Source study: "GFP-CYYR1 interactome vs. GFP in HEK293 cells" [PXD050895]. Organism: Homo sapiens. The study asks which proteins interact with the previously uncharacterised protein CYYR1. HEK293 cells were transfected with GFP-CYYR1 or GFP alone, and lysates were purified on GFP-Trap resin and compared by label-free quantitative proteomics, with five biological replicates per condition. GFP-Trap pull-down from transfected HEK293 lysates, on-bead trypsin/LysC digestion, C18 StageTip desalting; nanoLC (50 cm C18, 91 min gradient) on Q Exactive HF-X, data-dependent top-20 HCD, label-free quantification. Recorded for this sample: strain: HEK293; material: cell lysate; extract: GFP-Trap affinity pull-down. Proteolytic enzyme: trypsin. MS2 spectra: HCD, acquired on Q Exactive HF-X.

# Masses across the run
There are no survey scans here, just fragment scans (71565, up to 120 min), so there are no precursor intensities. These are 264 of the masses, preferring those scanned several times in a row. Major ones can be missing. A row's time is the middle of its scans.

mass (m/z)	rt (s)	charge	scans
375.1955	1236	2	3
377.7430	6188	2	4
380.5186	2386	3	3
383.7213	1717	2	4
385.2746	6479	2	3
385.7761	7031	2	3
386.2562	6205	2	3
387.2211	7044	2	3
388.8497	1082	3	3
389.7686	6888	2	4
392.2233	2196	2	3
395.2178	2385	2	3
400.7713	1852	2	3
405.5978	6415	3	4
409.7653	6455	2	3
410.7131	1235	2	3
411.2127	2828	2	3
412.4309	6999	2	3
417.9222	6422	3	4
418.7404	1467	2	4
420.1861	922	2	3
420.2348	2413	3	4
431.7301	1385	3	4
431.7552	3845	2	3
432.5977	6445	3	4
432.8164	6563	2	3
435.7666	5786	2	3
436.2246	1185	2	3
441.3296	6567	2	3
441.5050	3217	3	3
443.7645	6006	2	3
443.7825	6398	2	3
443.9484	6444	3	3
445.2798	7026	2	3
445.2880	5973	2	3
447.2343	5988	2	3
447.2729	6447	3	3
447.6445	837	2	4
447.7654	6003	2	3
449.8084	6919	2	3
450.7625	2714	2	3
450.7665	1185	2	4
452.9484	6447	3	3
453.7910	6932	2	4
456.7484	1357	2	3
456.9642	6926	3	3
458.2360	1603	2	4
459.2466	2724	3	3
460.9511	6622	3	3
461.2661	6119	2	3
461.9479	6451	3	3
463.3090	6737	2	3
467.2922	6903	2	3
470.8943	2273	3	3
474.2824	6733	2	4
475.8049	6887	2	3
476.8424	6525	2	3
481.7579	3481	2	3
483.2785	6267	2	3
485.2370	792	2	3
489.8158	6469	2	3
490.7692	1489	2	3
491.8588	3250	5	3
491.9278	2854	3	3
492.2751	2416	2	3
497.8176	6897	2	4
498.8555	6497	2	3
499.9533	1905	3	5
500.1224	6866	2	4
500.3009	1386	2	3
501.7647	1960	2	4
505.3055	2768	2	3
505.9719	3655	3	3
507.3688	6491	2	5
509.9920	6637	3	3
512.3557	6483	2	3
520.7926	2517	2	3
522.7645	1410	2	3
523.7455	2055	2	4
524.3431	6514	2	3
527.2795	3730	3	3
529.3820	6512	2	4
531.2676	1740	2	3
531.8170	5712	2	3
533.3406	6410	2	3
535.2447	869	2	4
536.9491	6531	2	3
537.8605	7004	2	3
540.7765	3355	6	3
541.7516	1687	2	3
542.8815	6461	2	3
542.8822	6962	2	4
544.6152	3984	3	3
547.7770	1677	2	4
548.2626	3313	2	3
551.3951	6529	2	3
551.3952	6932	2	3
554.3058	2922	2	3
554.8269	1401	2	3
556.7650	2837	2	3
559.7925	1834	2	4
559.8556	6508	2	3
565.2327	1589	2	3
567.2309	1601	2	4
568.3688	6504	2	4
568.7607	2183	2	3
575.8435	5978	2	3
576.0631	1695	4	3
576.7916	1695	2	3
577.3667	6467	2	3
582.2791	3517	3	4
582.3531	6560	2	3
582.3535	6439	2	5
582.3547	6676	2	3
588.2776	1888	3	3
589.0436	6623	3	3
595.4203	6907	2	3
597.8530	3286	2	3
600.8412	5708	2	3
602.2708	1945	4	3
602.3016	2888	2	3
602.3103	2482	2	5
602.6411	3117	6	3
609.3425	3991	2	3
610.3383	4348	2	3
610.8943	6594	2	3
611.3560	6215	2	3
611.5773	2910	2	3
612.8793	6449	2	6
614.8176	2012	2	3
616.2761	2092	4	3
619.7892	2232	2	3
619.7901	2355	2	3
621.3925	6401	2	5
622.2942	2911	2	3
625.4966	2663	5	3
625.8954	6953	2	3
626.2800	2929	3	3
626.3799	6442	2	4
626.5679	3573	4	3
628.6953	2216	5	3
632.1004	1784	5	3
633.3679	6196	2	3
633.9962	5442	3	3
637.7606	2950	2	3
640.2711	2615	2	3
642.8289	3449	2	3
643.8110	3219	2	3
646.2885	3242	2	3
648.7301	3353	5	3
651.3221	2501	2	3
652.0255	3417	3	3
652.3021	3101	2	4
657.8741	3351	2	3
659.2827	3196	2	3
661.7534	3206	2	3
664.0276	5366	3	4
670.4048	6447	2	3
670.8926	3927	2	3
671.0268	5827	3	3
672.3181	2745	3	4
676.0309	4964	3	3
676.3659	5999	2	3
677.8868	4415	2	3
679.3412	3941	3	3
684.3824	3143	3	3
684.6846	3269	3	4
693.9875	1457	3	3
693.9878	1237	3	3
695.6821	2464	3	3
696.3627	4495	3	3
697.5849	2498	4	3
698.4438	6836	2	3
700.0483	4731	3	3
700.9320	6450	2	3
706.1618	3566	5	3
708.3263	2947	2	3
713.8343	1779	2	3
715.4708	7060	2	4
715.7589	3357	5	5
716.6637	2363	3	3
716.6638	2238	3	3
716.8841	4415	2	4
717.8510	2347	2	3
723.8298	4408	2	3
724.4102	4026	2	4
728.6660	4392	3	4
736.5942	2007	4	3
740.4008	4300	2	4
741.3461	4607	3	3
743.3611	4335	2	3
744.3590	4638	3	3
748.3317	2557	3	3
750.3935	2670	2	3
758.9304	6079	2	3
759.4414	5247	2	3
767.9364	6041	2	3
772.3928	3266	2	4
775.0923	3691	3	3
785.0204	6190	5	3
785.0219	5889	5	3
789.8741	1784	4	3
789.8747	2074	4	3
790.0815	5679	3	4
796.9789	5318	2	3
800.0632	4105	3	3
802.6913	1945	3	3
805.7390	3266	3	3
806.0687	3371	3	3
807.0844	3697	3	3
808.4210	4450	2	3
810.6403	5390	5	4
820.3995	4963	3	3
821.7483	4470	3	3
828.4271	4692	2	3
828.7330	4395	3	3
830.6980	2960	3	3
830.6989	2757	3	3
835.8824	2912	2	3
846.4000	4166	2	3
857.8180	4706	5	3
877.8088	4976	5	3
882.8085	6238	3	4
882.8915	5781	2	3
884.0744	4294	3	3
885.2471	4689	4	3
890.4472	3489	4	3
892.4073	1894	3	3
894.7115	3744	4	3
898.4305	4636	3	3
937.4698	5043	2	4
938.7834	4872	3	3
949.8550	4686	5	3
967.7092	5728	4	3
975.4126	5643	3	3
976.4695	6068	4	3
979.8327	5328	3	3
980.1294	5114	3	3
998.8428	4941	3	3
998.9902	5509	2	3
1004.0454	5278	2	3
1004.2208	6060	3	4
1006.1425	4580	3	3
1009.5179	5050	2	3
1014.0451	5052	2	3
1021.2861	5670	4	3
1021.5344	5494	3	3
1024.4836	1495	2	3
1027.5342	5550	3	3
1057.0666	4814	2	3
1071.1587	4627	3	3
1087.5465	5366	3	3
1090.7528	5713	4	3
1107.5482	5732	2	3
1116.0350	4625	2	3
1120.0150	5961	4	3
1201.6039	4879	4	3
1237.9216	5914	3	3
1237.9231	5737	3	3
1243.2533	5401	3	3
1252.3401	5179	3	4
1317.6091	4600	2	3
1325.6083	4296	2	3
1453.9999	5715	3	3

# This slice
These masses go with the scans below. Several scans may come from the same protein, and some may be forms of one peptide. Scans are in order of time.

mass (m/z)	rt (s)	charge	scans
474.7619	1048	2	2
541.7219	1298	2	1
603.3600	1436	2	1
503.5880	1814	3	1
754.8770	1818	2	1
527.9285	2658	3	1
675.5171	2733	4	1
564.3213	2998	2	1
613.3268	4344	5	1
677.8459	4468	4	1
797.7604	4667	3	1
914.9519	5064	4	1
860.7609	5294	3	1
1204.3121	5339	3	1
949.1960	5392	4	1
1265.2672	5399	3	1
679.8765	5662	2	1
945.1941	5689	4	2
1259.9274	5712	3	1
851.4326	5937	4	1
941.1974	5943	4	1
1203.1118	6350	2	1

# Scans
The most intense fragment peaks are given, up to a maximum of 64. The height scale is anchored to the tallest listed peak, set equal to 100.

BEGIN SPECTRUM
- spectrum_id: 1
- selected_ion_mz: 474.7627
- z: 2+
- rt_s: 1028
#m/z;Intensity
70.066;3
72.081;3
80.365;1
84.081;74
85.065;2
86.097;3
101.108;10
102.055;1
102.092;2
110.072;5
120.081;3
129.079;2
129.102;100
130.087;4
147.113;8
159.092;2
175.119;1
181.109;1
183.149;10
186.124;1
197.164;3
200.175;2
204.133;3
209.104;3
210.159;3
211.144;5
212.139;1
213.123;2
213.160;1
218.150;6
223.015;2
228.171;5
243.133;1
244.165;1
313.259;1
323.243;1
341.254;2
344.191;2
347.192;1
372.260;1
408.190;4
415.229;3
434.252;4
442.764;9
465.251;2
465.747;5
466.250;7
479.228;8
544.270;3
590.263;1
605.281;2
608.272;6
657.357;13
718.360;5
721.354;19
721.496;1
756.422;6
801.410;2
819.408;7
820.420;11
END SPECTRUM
Fragment matches: 147.113 is y1; 204.133 is y2; 408.190 is y4; 479.228 is y5; 608.272 is y6; 721.354 is y7; 820.420 is y8; 228.171 is b2; 341.254 is b3; 129.102 is y1-H2O; 130.087 is y1-NH3; 186.124 is y2-H2O; 344.191 is y4-CH4SO; 415.229 is y5-CH4SO; 544.270 is y6-CH4SO; 590.263 is y6-H2O; 657.357 is y7-CH4SO; 756.422 is y8-CH4SO; 210.159 is b2-H2O; 211.144 is b2-NH3; 323.243 is b3-H2O; 101.108 is a1; 200.175 is a2; 313.259 is a3; 442.764 is precursor-CH4SO++; 466.250 is precursor-NH3++; 72.081 is immonium V; 84.081 is immonium K-NH3; 86.097 is immonium L/I; 102.055 is immonium E
Potential peptides:
#1 KVLEAGM(ox)GK, 99%

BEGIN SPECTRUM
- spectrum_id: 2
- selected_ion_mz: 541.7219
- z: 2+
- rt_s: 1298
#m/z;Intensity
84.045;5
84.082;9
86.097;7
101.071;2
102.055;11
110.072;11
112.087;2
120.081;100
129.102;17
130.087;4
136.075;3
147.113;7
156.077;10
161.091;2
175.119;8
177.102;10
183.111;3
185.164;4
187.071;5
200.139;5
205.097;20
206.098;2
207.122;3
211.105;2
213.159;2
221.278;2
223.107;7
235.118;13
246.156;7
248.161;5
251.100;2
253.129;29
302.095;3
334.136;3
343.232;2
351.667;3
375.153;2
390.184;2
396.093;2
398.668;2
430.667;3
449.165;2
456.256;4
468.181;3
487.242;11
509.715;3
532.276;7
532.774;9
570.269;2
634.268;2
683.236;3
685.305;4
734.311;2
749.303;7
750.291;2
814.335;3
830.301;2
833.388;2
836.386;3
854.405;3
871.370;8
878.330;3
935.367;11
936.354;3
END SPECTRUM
Fragment matches: 156.077 is y1; 253.129 is y2; 390.184 is y3; 487.242 is y4; 634.268 is y5; 749.303 is y6; 375.153 is y6++; 878.330 is y7; 935.367 is y8; 468.181 is y8++; 205.097 is b2; 334.136 is b3; 449.165 is b4; 830.301 is b7; 235.118 is y2-H2O; 685.305 is y6-CH4SO; 430.667 is y7-H2O++; 871.370 is y8-CH4SO; 177.102 is a2; 187.071 is int. GE; 302.095 is int. GED; 84.045 is immonium E-H2O; 102.055 is immonium E; 110.072 is immonium H; 120.081 is immonium F
Potential peptides:
#1 FGEDM(ox)PHPH, 99%

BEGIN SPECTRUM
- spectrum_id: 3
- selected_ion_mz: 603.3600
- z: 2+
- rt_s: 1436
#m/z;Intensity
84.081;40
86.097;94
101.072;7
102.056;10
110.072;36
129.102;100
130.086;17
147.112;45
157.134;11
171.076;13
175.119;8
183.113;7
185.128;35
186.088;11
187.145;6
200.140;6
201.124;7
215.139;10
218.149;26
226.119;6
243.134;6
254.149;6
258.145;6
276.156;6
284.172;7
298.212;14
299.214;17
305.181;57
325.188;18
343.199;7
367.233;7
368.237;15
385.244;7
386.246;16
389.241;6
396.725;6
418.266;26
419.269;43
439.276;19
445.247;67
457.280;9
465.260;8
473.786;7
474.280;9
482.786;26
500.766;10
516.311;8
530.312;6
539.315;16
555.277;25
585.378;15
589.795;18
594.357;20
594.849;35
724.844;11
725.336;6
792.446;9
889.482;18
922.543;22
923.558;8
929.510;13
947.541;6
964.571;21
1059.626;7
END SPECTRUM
Fragment matches: 147.112 is y1; 284.172 is y2; 964.571 is y8; 482.786 is y8++; 922.543 is b9; 1059.626 is b10; 530.312 is b10++; 129.102 is y1-H2O; 130.086 is y1-NH3; 947.541 is y8-NH3; 473.786 is y8-H2O++; 474.280 is y8-NH3++; 101.072 is a2; 594.357 is precursor-H2O++; 594.849 is precursor-NH3++; 84.081 is immonium K-NH3; 86.097 is immonium L/I; 110.072 is immonium H
Potential peptides:
#1 AGIPTRVINHK, 90%

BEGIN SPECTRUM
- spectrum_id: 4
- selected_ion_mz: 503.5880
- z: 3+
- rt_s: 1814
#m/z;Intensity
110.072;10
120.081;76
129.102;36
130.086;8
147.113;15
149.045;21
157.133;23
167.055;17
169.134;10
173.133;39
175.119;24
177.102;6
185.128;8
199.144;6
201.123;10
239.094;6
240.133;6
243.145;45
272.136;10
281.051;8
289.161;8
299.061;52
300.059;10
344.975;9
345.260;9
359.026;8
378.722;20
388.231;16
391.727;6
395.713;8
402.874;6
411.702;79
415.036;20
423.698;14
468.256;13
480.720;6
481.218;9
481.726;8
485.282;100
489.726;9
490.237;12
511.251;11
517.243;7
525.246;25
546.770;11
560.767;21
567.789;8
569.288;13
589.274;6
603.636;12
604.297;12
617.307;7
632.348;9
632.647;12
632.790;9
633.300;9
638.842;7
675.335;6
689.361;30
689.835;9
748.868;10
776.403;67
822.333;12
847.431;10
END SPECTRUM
Fragment matches: 147.113 is y1; 569.288 is y9++; 129.102 is y1-H2O; 130.086 is y1-NH3; 560.767 is y9-NH3++; 617.307 is y10-NH3++; 110.072 is immonium H; 120.081 is immonium F
Potential peptides:
#1 NGSLTNHFSFEKK, 60%
#2 something else, 40%

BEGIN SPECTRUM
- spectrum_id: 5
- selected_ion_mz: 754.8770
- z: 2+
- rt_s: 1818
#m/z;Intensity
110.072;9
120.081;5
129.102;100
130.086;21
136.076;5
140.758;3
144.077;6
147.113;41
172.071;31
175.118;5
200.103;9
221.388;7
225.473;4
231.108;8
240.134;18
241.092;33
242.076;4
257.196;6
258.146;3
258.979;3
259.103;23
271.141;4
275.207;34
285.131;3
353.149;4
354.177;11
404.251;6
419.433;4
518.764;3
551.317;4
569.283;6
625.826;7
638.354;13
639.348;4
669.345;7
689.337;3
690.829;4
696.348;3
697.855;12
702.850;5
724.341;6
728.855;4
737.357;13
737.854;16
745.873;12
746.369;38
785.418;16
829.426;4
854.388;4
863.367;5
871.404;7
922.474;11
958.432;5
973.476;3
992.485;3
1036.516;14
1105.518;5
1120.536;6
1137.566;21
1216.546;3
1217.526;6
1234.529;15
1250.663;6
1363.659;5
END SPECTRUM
Fragment matches: 147.113 is y1; 275.207 is y2; 404.251 is y3; 551.317 is y4; 638.354 is y5; 785.418 is y6; 922.474 is y7; 1036.516 is y8; 518.764 is y8++; 1137.566 is y9; 569.283 is y9++; 1250.663 is y10; 625.826 is y10++; 669.345 is y11++; 697.855 is y12++; 172.071 is b2; 259.103 is b3; 724.341 is b7; 871.404 is b8; 958.432 is b9; 1105.518 is b10; 129.102 is y1-H2O; 130.086 is y1-NH3; 257.196 is y2-H2O; 1120.536 is y9-NH3; 689.337 is y12-NH3++; 241.092 is b3-H2O; 242.076 is b3-NH3; 354.177 is b4-H2O; 854.388 is b8-NH3; 1216.546 is b11-H2O; 1217.526 is b11-NH3; 144.077 is a2; 231.108 is a3; 745.873 is precursor-H2O++; 746.369 is precursor-NH3++; 240.134 is int. EK-H2O; 258.146 is int. EK; 110.072 is immonium H; 120.081 is immonium F
Potential peptides:
#1 NGSLTNHFSFEKK, 99%

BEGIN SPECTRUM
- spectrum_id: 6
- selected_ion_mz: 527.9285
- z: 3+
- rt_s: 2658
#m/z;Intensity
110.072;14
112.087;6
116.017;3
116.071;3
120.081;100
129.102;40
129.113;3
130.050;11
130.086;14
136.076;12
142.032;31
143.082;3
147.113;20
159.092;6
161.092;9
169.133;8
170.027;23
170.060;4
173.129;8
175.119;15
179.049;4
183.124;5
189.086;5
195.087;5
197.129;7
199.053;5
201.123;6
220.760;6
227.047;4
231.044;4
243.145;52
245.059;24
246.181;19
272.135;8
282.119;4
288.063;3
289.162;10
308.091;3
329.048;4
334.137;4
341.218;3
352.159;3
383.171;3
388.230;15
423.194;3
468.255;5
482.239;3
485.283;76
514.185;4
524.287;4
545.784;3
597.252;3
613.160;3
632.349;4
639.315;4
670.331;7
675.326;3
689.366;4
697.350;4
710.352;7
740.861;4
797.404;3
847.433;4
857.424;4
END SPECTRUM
Fragment matches: 147.113 is y1; 246.181 is y2; 524.287 is y4; 639.315 is y5; 710.352 is y6; 857.424 is y7; 697.350 is y12++; 740.861 is y13++; 189.086 is b2; 383.171 is b4; 482.239 is b5; 597.252 is b6; 129.102 is y1-H2O; 130.086 is y1-NH3; 161.092 is a2; 282.119 is int. SGH; 334.137 is int. FAD; 352.159 is int. HVD; 110.072 is immonium H; 120.081 is immonium F
Potential peptides:
#1 TSGHVDKFADFMVK, 99%

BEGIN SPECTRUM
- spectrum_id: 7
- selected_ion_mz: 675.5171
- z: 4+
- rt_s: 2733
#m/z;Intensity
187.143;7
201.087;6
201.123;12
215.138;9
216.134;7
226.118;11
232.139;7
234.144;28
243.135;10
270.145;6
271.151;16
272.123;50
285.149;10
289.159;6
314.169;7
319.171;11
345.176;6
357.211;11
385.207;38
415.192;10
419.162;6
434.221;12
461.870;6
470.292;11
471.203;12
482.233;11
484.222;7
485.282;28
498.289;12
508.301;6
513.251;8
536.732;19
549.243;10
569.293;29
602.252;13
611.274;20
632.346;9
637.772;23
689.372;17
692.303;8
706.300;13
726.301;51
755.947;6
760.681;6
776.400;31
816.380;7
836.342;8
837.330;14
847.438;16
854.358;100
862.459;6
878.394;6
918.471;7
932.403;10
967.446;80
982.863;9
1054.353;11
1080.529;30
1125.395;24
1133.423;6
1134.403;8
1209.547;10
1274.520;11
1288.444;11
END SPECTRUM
Fragment matches: 234.144 is y2; 434.221 is y4; 549.243 is y5; 1054.353 is y9; 1125.395 is y10; 1288.444 is y11; 1134.403 is y19++; 569.293 is b4; 285.149 is b4++; 415.192 is b6++; 536.732 is b8++; 602.252 is b9++; 1274.520 is b10; 637.772 is b10++; 706.300 is b11++; 471.203 is b11+++; 1133.423 is b18++; 755.947 is b18+++; 216.134 is y2-H2O; 345.176 is y3-H2O; 419.162 is y7-NH3++
Potential peptides:
#1 FRQHMENEMAHYACD(-h2o)CW(ox)DAESK, 40%
#2 something else, 60%

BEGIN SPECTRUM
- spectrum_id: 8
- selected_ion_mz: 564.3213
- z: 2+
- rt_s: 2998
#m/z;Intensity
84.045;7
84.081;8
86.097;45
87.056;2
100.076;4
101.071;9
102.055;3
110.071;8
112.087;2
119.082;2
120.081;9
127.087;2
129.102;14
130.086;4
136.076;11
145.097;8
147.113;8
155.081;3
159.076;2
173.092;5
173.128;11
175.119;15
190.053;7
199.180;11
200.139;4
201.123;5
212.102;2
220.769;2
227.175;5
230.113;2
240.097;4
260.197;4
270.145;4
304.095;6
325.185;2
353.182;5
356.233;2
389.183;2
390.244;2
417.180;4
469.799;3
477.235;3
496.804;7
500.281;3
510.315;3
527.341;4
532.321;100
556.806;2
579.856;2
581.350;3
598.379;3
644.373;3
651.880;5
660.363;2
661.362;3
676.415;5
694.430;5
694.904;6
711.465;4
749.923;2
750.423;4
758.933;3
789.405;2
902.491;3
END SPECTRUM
Fragment matches: 175.119 is y1; 527.341 is y4; 598.379 is y5; 711.465 is y6; 356.233 is y6++; 469.799 is y8++; 190.053 is b1; 304.095 is b2; 417.180 is b3; 510.315 is y4-NH3; 581.350 is y5-NH3; 694.430 is y6-NH3; 240.097 is b2-CH4SO; 353.182 is b3-CH4SO; 389.183 is a3; 532.321 is precursor-CH4SO++; 86.097 is immonium L/I; 87.056 is immonium N; 112.087 is immonium R-NH3
Potential peptides:
#1 (ac)-M(ox)NILAPVRR, 99%

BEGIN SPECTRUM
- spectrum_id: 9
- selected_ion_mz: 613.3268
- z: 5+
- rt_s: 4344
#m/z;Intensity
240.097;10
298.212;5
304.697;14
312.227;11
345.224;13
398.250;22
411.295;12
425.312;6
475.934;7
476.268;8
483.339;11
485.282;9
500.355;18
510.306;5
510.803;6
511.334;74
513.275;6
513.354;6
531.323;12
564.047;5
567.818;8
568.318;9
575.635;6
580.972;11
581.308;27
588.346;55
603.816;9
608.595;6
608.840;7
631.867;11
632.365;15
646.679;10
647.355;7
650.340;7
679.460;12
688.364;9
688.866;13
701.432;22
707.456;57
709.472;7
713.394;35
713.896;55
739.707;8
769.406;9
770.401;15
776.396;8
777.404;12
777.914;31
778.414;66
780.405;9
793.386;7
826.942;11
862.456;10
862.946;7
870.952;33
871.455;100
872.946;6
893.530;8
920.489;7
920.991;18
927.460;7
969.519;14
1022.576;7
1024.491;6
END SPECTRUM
Fragment matches: 345.224 is y3; 531.323 is y5; 588.346 is y6; 701.432 is y7; 485.282 is y9-NH3++; 713.394 is y13-H2O++; 713.896 is y13-NH3++; 240.097 is b2-H2O
Potential peptides:
#1 EQTEQILRDIQQHKEEAWVIGSVVAR, 60%
#2 something else, 40%

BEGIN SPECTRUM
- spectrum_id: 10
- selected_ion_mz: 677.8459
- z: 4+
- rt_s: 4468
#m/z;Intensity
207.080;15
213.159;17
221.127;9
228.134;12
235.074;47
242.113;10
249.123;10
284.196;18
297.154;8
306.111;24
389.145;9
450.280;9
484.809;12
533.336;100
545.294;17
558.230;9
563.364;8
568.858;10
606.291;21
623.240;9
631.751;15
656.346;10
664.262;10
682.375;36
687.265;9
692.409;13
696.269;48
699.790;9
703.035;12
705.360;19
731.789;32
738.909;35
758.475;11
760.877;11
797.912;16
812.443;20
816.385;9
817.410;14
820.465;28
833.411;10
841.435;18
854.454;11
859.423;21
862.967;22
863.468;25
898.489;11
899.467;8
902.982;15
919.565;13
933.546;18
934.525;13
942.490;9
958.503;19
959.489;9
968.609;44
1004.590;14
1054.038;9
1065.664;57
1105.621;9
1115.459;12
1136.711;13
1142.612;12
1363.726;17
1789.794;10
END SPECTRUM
Fragment matches: 606.291 is y5; 705.360 is y6; 833.411 is y7; 760.877 is y13++; 817.410 is y14++; 545.294 is b5; 841.435 is b8; 816.385 is y7-NH3
Potential peptides:
#1 KDLSTPAQYALMEKDALQVAQEMK, 90%

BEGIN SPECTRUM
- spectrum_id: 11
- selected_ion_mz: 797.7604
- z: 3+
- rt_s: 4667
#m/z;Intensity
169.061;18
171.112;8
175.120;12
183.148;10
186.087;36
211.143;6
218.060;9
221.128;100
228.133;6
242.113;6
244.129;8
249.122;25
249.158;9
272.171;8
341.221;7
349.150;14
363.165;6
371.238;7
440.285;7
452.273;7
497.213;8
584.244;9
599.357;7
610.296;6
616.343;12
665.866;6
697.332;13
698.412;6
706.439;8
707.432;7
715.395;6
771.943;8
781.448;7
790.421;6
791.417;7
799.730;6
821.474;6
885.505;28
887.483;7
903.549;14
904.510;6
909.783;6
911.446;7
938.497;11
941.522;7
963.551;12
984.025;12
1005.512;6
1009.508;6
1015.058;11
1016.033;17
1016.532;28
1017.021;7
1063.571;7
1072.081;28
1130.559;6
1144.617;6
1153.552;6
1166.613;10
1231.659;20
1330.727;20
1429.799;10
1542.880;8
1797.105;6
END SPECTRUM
Fragment matches: 175.120 is y1; 887.483 is y7; 1016.532 is y8; 1144.617 is y9; 1231.659 is y10; 1330.727 is y11; 665.866 is y11++; 1429.799 is y12; 715.395 is y12++; 1542.880 is y13; 771.943 is y13++; 821.474 is y14++; 885.505 is y16++; 963.551 is y18++; 1015.058 is y19++; 1072.081 is y20++; 249.122 is b2; 363.165 is b3; 1063.571 is y20-NH3++; 221.128 is a2; 171.112 is int. AV; 218.060 is int. NC; 228.133 is int. VGA
Potential peptides:
#1 TFNCGVGAVLVVSKEQTEQILR, 99%

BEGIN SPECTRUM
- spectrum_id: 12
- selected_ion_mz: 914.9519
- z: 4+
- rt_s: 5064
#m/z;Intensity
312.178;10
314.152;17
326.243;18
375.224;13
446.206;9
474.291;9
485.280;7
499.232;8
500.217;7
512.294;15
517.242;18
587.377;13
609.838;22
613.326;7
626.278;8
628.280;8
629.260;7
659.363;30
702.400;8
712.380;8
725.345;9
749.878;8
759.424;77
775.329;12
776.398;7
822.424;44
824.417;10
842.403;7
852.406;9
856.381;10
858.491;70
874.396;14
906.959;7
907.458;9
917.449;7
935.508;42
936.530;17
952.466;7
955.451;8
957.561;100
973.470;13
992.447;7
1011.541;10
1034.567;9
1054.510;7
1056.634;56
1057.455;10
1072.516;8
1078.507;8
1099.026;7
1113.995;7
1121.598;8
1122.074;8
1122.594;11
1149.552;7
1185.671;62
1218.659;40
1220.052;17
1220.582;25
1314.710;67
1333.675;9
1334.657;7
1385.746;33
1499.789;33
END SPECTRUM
Fragment matches: 312.178 is y2; 512.294 is y4; 659.363 is y5; 822.424 is y6; 935.508 is y7; 1034.567 is y8; 1121.598 is y9; 1218.659 is y10; 609.838 is y10++; 1333.675 is y11; 326.243 is b3; 1220.052 is b21++; 1122.594 is y9 isotope
Potential peptides:
#1 VLIVDWDVHHGQGTQFTFDQDPSVLYFSIHR, 90%

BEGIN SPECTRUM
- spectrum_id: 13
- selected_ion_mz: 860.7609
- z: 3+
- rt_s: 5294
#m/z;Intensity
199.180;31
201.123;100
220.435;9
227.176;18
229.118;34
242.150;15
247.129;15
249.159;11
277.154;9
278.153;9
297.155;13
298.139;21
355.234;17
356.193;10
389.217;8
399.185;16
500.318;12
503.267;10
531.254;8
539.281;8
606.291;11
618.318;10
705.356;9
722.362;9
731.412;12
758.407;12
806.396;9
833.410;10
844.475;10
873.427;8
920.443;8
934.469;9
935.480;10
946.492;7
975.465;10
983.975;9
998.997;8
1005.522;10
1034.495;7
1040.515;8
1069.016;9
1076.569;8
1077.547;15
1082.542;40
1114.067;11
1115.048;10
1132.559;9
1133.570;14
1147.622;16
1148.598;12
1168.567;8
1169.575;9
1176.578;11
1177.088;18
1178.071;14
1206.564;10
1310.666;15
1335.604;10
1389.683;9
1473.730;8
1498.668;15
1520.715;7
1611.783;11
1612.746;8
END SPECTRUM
Relative to scan 10, the neutral mass is about 128.09 Da lighter. Recurring here: that scan's y5, y6 and y7.
Fragment matches: 278.153 is y2; 606.291 is y5; 705.356 is y6; 833.410 is y7; 946.492 is y8; 1132.559 is y10; 1389.683 is y12; 1520.715 is y13; 934.469 is y16++; 1082.542 is y19++; 1176.578 is y21++; 229.118 is b2; 298.139 is b3-H2O; 399.185 is b4-H2O; 201.123 is a2; 297.155 is int. PAQ; 531.254 is int. PAQYA; 1177.088 is y21++ isotope
Potential peptides:
#1 DLSTPAQYALMEKDALQVAQEMK, 99%

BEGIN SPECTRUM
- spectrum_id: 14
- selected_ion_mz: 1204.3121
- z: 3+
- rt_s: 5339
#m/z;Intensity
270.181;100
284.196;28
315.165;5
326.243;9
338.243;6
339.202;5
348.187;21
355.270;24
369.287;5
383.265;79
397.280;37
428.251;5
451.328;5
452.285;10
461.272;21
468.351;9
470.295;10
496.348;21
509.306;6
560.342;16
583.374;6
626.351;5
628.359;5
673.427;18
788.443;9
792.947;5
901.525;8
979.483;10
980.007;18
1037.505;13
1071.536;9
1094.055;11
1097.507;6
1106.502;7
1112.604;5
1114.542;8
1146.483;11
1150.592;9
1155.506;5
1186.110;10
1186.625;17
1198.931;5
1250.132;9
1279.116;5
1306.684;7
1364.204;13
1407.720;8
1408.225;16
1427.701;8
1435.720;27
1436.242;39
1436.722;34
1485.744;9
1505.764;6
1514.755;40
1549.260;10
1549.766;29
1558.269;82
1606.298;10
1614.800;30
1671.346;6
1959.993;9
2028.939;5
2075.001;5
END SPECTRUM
Fragment matches: 348.187 is y3; 461.272 is y4; 560.342 is y5; 673.427 is y6; 788.443 is y7; 901.525 is y8; 1614.800 is y15; 980.007 is y18++; 1037.505 is y19++; 1094.055 is y20++; 1150.592 is y21++; 1186.110 is y22++; 1250.132 is y23++; 1306.684 is y24++; 1435.720 is y27++; 1514.755 is y29++; 1558.269 is y30++; 1671.346 is y32++; 270.181 is b3; 383.265 is b4; 496.348 is b5; 583.374 is b6; 1112.604 is b12; 1505.764 is y29-H2O++; 1549.260 is y30-H2O++; 1549.766 is y30-NH3++; 1606.298 is y31-NH3++; 355.270 is a4; 468.351 is a5; 284.196 is int. AVL; 315.165 is int. SNL; 326.243 is int. VLI; 397.280 is int. AVLI
Potential peptides:
#1 VAVLISGTGSNLQALIDSTREPNSSAQIDIVISNK, 99%

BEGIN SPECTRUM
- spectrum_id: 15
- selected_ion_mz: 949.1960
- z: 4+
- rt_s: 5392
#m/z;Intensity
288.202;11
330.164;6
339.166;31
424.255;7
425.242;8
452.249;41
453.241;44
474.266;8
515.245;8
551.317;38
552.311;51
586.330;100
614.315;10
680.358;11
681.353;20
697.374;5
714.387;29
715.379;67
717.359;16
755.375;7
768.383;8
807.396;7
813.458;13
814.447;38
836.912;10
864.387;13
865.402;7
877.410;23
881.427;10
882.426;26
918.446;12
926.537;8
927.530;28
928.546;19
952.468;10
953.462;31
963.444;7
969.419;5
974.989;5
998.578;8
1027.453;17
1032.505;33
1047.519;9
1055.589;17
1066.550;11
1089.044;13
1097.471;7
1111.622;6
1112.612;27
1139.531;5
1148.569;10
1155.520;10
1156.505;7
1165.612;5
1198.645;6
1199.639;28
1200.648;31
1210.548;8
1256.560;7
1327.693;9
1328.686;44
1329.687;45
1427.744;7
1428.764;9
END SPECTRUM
Fragment matches: 288.202 is y2; 474.266 is y4; 717.359 is y6; 864.387 is y7; 1027.453 is y8; 1155.520 is y9; 1256.560 is y10; 836.912 is b14++; 918.446 is b15++; 974.989 is b16++; 1032.505 is b17++; 1089.044 is b18++
Potential peptides:
#1 FAEKEELM(ox)LVHSLEYIDLMETTQYM(ox)NEGELR, 90%

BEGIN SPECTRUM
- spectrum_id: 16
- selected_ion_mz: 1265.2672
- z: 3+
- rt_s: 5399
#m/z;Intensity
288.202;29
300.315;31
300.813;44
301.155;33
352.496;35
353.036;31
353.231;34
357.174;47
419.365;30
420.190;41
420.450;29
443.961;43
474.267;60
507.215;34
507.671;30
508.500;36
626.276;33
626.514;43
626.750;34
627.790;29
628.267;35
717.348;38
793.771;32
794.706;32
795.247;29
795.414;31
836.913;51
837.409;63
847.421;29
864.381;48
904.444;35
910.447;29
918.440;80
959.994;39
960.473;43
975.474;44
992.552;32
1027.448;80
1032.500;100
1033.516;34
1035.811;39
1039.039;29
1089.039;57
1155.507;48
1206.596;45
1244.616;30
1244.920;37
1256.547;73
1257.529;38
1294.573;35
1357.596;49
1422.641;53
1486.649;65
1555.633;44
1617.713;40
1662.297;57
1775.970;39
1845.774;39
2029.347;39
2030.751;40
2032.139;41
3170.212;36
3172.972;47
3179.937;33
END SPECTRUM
Same neutral mass as scan 15, in a different charge state and at about the same time. The peaks in common include scan 15's b18++, y2, y4, y6, y7, y8, y9 and y10.
Fragment matches: 288.202 is y2; 474.267 is y4; 717.348 is y6; 864.381 is y7; 1027.448 is y8; 1155.507 is y9; 1256.547 is y10; 1357.596 is y11; 1486.649 is y12; 1845.774 is y15; 1294.573 is y21++; 847.421 is b7; 1206.596 is b10; 836.913 is b14++; 918.440 is b15++; 1032.500 is b17++; 1089.039 is b18++; 1422.641 is y12-CH4SO; 837.409 is b14++ isotope
Potential peptides:
#1 FAEKEELM(ox)LVHSLEYIDLMETTQYM(ox)NEGELR, 90%

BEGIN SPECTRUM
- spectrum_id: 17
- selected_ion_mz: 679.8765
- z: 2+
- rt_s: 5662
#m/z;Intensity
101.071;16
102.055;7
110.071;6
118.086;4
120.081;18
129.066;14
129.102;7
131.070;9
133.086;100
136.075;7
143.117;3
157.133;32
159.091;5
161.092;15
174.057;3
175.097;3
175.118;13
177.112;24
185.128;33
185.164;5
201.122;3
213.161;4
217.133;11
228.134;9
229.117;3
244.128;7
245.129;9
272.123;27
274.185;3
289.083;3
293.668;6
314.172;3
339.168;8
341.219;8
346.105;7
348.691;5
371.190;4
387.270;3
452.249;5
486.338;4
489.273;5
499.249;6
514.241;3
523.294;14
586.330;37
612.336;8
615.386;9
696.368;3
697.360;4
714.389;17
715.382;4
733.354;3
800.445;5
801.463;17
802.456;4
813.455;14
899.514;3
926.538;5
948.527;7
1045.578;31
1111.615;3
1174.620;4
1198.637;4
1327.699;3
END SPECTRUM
Fragment matches: 175.118 is y1; 274.185 is y2; 387.270 is y3; 486.338 is y4; 615.386 is y5; 801.463 is y6; 948.527 is y7; 1045.578 is y8; 523.294 is y8++; 1174.620 is y9; 185.128 is b2; 314.172 is b3; 157.133 is a2; 102.055 is immonium E; 120.081 is immonium F; 159.091 is immonium W
Potential peptides:
#1 ALEPFWEVLVR, 99%

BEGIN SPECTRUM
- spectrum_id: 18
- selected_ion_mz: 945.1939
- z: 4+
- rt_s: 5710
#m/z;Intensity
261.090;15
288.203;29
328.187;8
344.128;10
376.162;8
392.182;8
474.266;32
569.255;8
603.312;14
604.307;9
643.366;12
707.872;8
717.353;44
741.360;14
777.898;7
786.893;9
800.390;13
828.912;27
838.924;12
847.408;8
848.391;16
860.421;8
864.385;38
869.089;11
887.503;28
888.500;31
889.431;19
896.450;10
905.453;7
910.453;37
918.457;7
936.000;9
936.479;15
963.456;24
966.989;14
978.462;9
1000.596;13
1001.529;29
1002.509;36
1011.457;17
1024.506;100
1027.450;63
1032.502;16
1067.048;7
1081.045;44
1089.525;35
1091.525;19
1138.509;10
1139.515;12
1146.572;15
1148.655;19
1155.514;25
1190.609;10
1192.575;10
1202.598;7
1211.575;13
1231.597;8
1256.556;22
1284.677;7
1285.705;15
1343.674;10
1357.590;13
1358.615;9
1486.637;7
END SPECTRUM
Compared with scan 15, the neutral mass is about 16.01 Da lighter. The peaks in common include that scan's y2, y4, y6, y7, y8, y9 and y10. Shifted by that mass, divided by the ion's charge: scan 15's b14++ to 828.912, b15++ to 910.453, b16++ to 966.989, b17++ to 1024.506, b18++ to 1081.045.
Fragment matches: 288.203 is y2; 474.266 is y4; 603.312 is y5; 717.353 is y6; 864.385 is y7; 1027.450 is y8; 1155.514 is y9; 1256.556 is y10; 1357.590 is y11; 1486.637 is y12; 847.408 is b7; 978.462 is b8; 1091.525 is b9; 1190.609 is b10; 828.912 is b14++; 910.453 is b15++; 966.989 is b16++; 1024.506 is b17++; 1081.045 is b18++; 1146.572 is b19++; 800.390 is y7-CH4SO; 963.456 is y8-CH4SO; 569.255 is y9-H2O++; 261.090 is int. ME; 392.182 is int. YID
Potential peptides:
#1 FAEKEELMLVHSLEYIDLMETTQYM(ox)NEGELR, 99%

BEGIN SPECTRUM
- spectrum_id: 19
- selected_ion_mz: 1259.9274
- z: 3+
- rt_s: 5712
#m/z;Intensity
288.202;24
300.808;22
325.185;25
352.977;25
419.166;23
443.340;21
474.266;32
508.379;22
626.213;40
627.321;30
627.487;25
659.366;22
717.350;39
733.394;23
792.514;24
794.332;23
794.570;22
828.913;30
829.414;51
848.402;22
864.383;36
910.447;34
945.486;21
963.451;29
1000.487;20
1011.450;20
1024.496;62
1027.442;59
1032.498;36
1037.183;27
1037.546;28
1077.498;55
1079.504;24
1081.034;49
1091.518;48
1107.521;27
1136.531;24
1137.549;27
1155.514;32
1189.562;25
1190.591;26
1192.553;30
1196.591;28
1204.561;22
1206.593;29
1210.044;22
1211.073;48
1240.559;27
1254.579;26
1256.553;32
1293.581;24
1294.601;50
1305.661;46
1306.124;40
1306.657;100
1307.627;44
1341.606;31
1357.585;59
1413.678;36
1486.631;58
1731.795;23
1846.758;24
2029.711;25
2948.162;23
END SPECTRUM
The same neutral mass as scan 18, at another charge and at about the same time. Recurring here: that scan's y4, y6, y7, y8, y9, y10, y11 and y12.
Fragment matches: 288.202 is y2; 474.266 is y4; 717.350 is y6; 864.383 is y7; 1027.442 is y8; 1155.514 is y9; 1256.553 is y10; 1357.585 is y11; 1486.631 is y12; 1294.601 is y21++; 1091.518 is b9; 1190.591 is b10; 828.913 is b14++; 910.447 is b15++; 1024.496 is b17++; 1081.034 is b18++; 1211.073 is b20++; 963.451 is y8-CH4SO; 1192.553 is y10-CH4SO; 829.414 is b7-H2O; 1137.549 is b19-H2O++
Potential peptides:
#1 FAEKEELMLVHSLEYIDLMETTQYM(ox)NEGELR, 90%

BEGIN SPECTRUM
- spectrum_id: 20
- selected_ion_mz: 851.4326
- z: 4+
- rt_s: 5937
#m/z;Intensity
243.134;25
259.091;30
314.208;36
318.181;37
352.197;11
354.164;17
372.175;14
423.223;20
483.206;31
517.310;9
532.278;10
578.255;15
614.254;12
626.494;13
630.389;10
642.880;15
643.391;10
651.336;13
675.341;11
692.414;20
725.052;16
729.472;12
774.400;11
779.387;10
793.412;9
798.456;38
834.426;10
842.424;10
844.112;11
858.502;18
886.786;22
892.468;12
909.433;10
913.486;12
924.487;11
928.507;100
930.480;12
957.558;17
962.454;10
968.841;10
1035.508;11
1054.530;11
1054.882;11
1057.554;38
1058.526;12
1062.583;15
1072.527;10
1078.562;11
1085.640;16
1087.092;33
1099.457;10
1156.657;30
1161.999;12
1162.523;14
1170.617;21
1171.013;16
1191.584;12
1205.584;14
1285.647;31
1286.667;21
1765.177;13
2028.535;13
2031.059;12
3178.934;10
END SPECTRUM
Fragment matches: 517.310 is y5; 630.389 is y6; 729.472 is y7; 858.502 is y8; 957.558 is y9; 1085.640 is y10; 1156.657 is y11; 642.880 is y12++; 692.414 is y13++; 798.456 is y15++; 913.486 is y17++; 1087.092 is y20++; 725.052 is y20+++; 886.786 is y24+++; 924.487 is y25+++; 243.134 is b2; 372.175 is b3; 1078.562 is y20-NH3++; 354.164 is b3-H2O; 483.206 is b4-H2O; 614.254 is b5-H2O; 578.255 is int. PHIDD
Potential peptides:
#1 ELEEMIENLEPHIDDPDVKAQVEVLSAALR, 98%

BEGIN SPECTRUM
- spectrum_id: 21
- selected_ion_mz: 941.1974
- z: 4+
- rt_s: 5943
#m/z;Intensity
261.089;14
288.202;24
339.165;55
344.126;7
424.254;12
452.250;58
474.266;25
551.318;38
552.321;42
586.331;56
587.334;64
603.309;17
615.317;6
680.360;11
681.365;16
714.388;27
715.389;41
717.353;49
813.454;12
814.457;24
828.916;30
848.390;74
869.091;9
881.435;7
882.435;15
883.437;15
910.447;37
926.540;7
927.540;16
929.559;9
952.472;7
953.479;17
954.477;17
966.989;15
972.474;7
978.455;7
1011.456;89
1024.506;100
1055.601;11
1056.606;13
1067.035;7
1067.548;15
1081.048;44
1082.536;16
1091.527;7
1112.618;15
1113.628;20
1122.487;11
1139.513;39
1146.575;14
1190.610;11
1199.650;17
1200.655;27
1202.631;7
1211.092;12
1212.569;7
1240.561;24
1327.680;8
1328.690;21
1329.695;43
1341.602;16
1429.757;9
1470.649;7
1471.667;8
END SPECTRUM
Relative to scan 18, this peptide measures about 15.99 Da lighter. Shared peaks include that scan's b16++, b17++, b18++, b19++, y2, y4, y5 and y6. Moved by the same mass: scan 18's y7 to 848.390, y8 to 1011.456, y9 to 1139.513, y10 to 1240.561, y11 to 1341.602.
Fragment matches: 288.202 is y2; 474.266 is y4; 603.309 is y5; 717.353 is y6; 848.390 is y7; 1011.456 is y8; 1139.513 is y9; 1240.561 is y10; 1341.602 is y11; 1470.649 is y12; 978.455 is b8; 1190.610 is b10; 1327.680 is b11; 828.916 is b14++; 910.447 is b15++; 966.989 is b16++; 1024.506 is b17++; 1081.048 is b18++; 1146.575 is b19++; 1211.092 is b20++; 1122.487 is y9-NH3; 261.089 is int. ME
Potential peptides:
#1 FAEKEELMLVHSLEYIDLMETTQYMNEGELR, 99%

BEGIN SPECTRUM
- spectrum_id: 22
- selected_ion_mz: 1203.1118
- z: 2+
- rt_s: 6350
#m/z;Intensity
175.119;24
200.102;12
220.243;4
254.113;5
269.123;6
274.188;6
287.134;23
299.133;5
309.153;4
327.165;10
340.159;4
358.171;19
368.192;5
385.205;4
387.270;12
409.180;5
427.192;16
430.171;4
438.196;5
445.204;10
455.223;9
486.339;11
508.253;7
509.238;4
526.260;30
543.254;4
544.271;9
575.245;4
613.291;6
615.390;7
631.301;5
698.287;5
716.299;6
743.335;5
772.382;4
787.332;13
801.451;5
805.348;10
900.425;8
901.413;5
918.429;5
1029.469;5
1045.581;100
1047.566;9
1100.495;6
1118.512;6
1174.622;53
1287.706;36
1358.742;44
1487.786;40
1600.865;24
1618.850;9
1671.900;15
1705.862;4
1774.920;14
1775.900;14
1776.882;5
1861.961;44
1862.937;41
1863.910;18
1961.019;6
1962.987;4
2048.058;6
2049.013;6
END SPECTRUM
Relative to scan 17, this peptide measures about 1046.47 Da heavier. The peaks in common include scan 17's y1, y2, y3, y4, y6, y8 and y9.
Fragment matches: 175.119 is y1; 274.188 is y2; 387.270 is y3; 486.339 is y4; 801.451 is y6; 1045.581 is y8; 1174.622 is y9; 1287.706 is y10; 1358.742 is y11; 1487.786 is y12; 1600.865 is y13; 1671.900 is y14; 1774.920 is y15; 1861.961 is y16; 1961.019 is y17; 2048.058 is y18; 287.134 is b3; 358.171 is b4; 445.204 is b5; 544.271 is b6; 631.301 is b7; 805.348 is b9; 918.429 is b10; 1118.512 is b12; 269.123 is b3-H2O; 340.159 is b4-H2O; 427.192 is b5-H2O; 526.260 is b6-H2O; 613.291 is b7-H2O; 716.299 is b8-H2O; 787.332 is b9-H2O; 900.425 is b10-H2O; 901.413 is b10-NH3; 1029.469 is b11-H2O; 1100.495 is b12-H2O; 200.102 is int. AQ; 385.205 is int. ALEA
Potential peptides:
#1 SAQASVSCALEALEPFWEVLVR, 99%

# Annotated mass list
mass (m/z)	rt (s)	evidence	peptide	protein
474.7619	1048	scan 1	KVLEAGM(ox)GK	HDAC6
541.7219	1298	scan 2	FGEDM(ox)PHPH	HDAC6
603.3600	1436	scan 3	AGIPTRVINHK	GART
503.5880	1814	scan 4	NGSLTNHFSFEKK (uncertain)	GART, if the peptide is right
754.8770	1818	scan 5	NGSLTNHFSFEKK	GART
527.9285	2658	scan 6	TSGHVDKFADFMVK	GARS1
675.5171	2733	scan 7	FRQHMENEMAHYACD(-h2o)CW(ox)DAESK (only a guess)	GARS1, if the peptide is right
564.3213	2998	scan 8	(ac)-M(ox)NILAPVRR	RAB34
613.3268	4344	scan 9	EQTEQILRDIQQHKEEAWVIGSVVAR (uncertain)	GART, if the peptide is right
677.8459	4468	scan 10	KDLSTPAQYALMEKDALQVAQEMK	RAB34
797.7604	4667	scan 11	TFNCGVGAVLVVSKEQTEQILR	GART
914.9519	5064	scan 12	VLIVDWDVHHGQGTQFTFDQDPSVLYFSIHR	HDAC6
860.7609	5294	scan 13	DLSTPAQYALMEKDALQVAQEMK	RAB34
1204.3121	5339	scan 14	VAVLISGTGSNLQALIDSTREPNSSAQIDIVISNK	GART
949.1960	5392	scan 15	FAEKEELM(ox)LVHSLEYIDLMETTQYM(ox)NEGELR	HDAC6
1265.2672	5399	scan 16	FAEKEELM(ox)LVHSLEYIDLMETTQYM(ox)NEGELR	HDAC6
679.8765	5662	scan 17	ALEPFWEVLVR	HDAC6
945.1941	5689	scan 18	FAEKEELMLVHSLEYIDLMETTQYM(ox)NEGELR	HDAC6
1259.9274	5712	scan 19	FAEKEELMLVHSLEYIDLMETTQYM(ox)NEGELR	HDAC6
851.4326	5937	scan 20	ELEEMIENLEPHIDDPDVKAQVEVLSAALR	PPP4R1
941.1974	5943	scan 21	FAEKEELMLVHSLEYIDLMETTQYMNEGELR	HDAC6
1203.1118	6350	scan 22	SAQASVSCALEALEPFWEVLVR	HDAC6

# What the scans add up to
- Scans 1, 2, 12, 15, 16, 17, 18, 19, 21 and 22: 6 peptides of Protein deacetylase HDAC6 (HDAC6, Q9UBN7). These scans cover residues 135-165, 247-277, 419-440, 873-881 and 1207-1215 of its 1215 residues.
- Scans 3, 5, 11 and 14: 4 peptides of Trifunctional purine biosynthetic protein adenosine-3 (GART, P22102). These scans cover residues 730-751, 794-806, 810-844 and 856-866 of its 1010 residues. Scans 4 and 9 may belong here too.
- Scans 8, 10 and 13: 3 peptides of Ras-related protein Rab-34 (RAB34, Q9BZG1). These scans cover residues 1-9 and 168-191 of its 259 residues.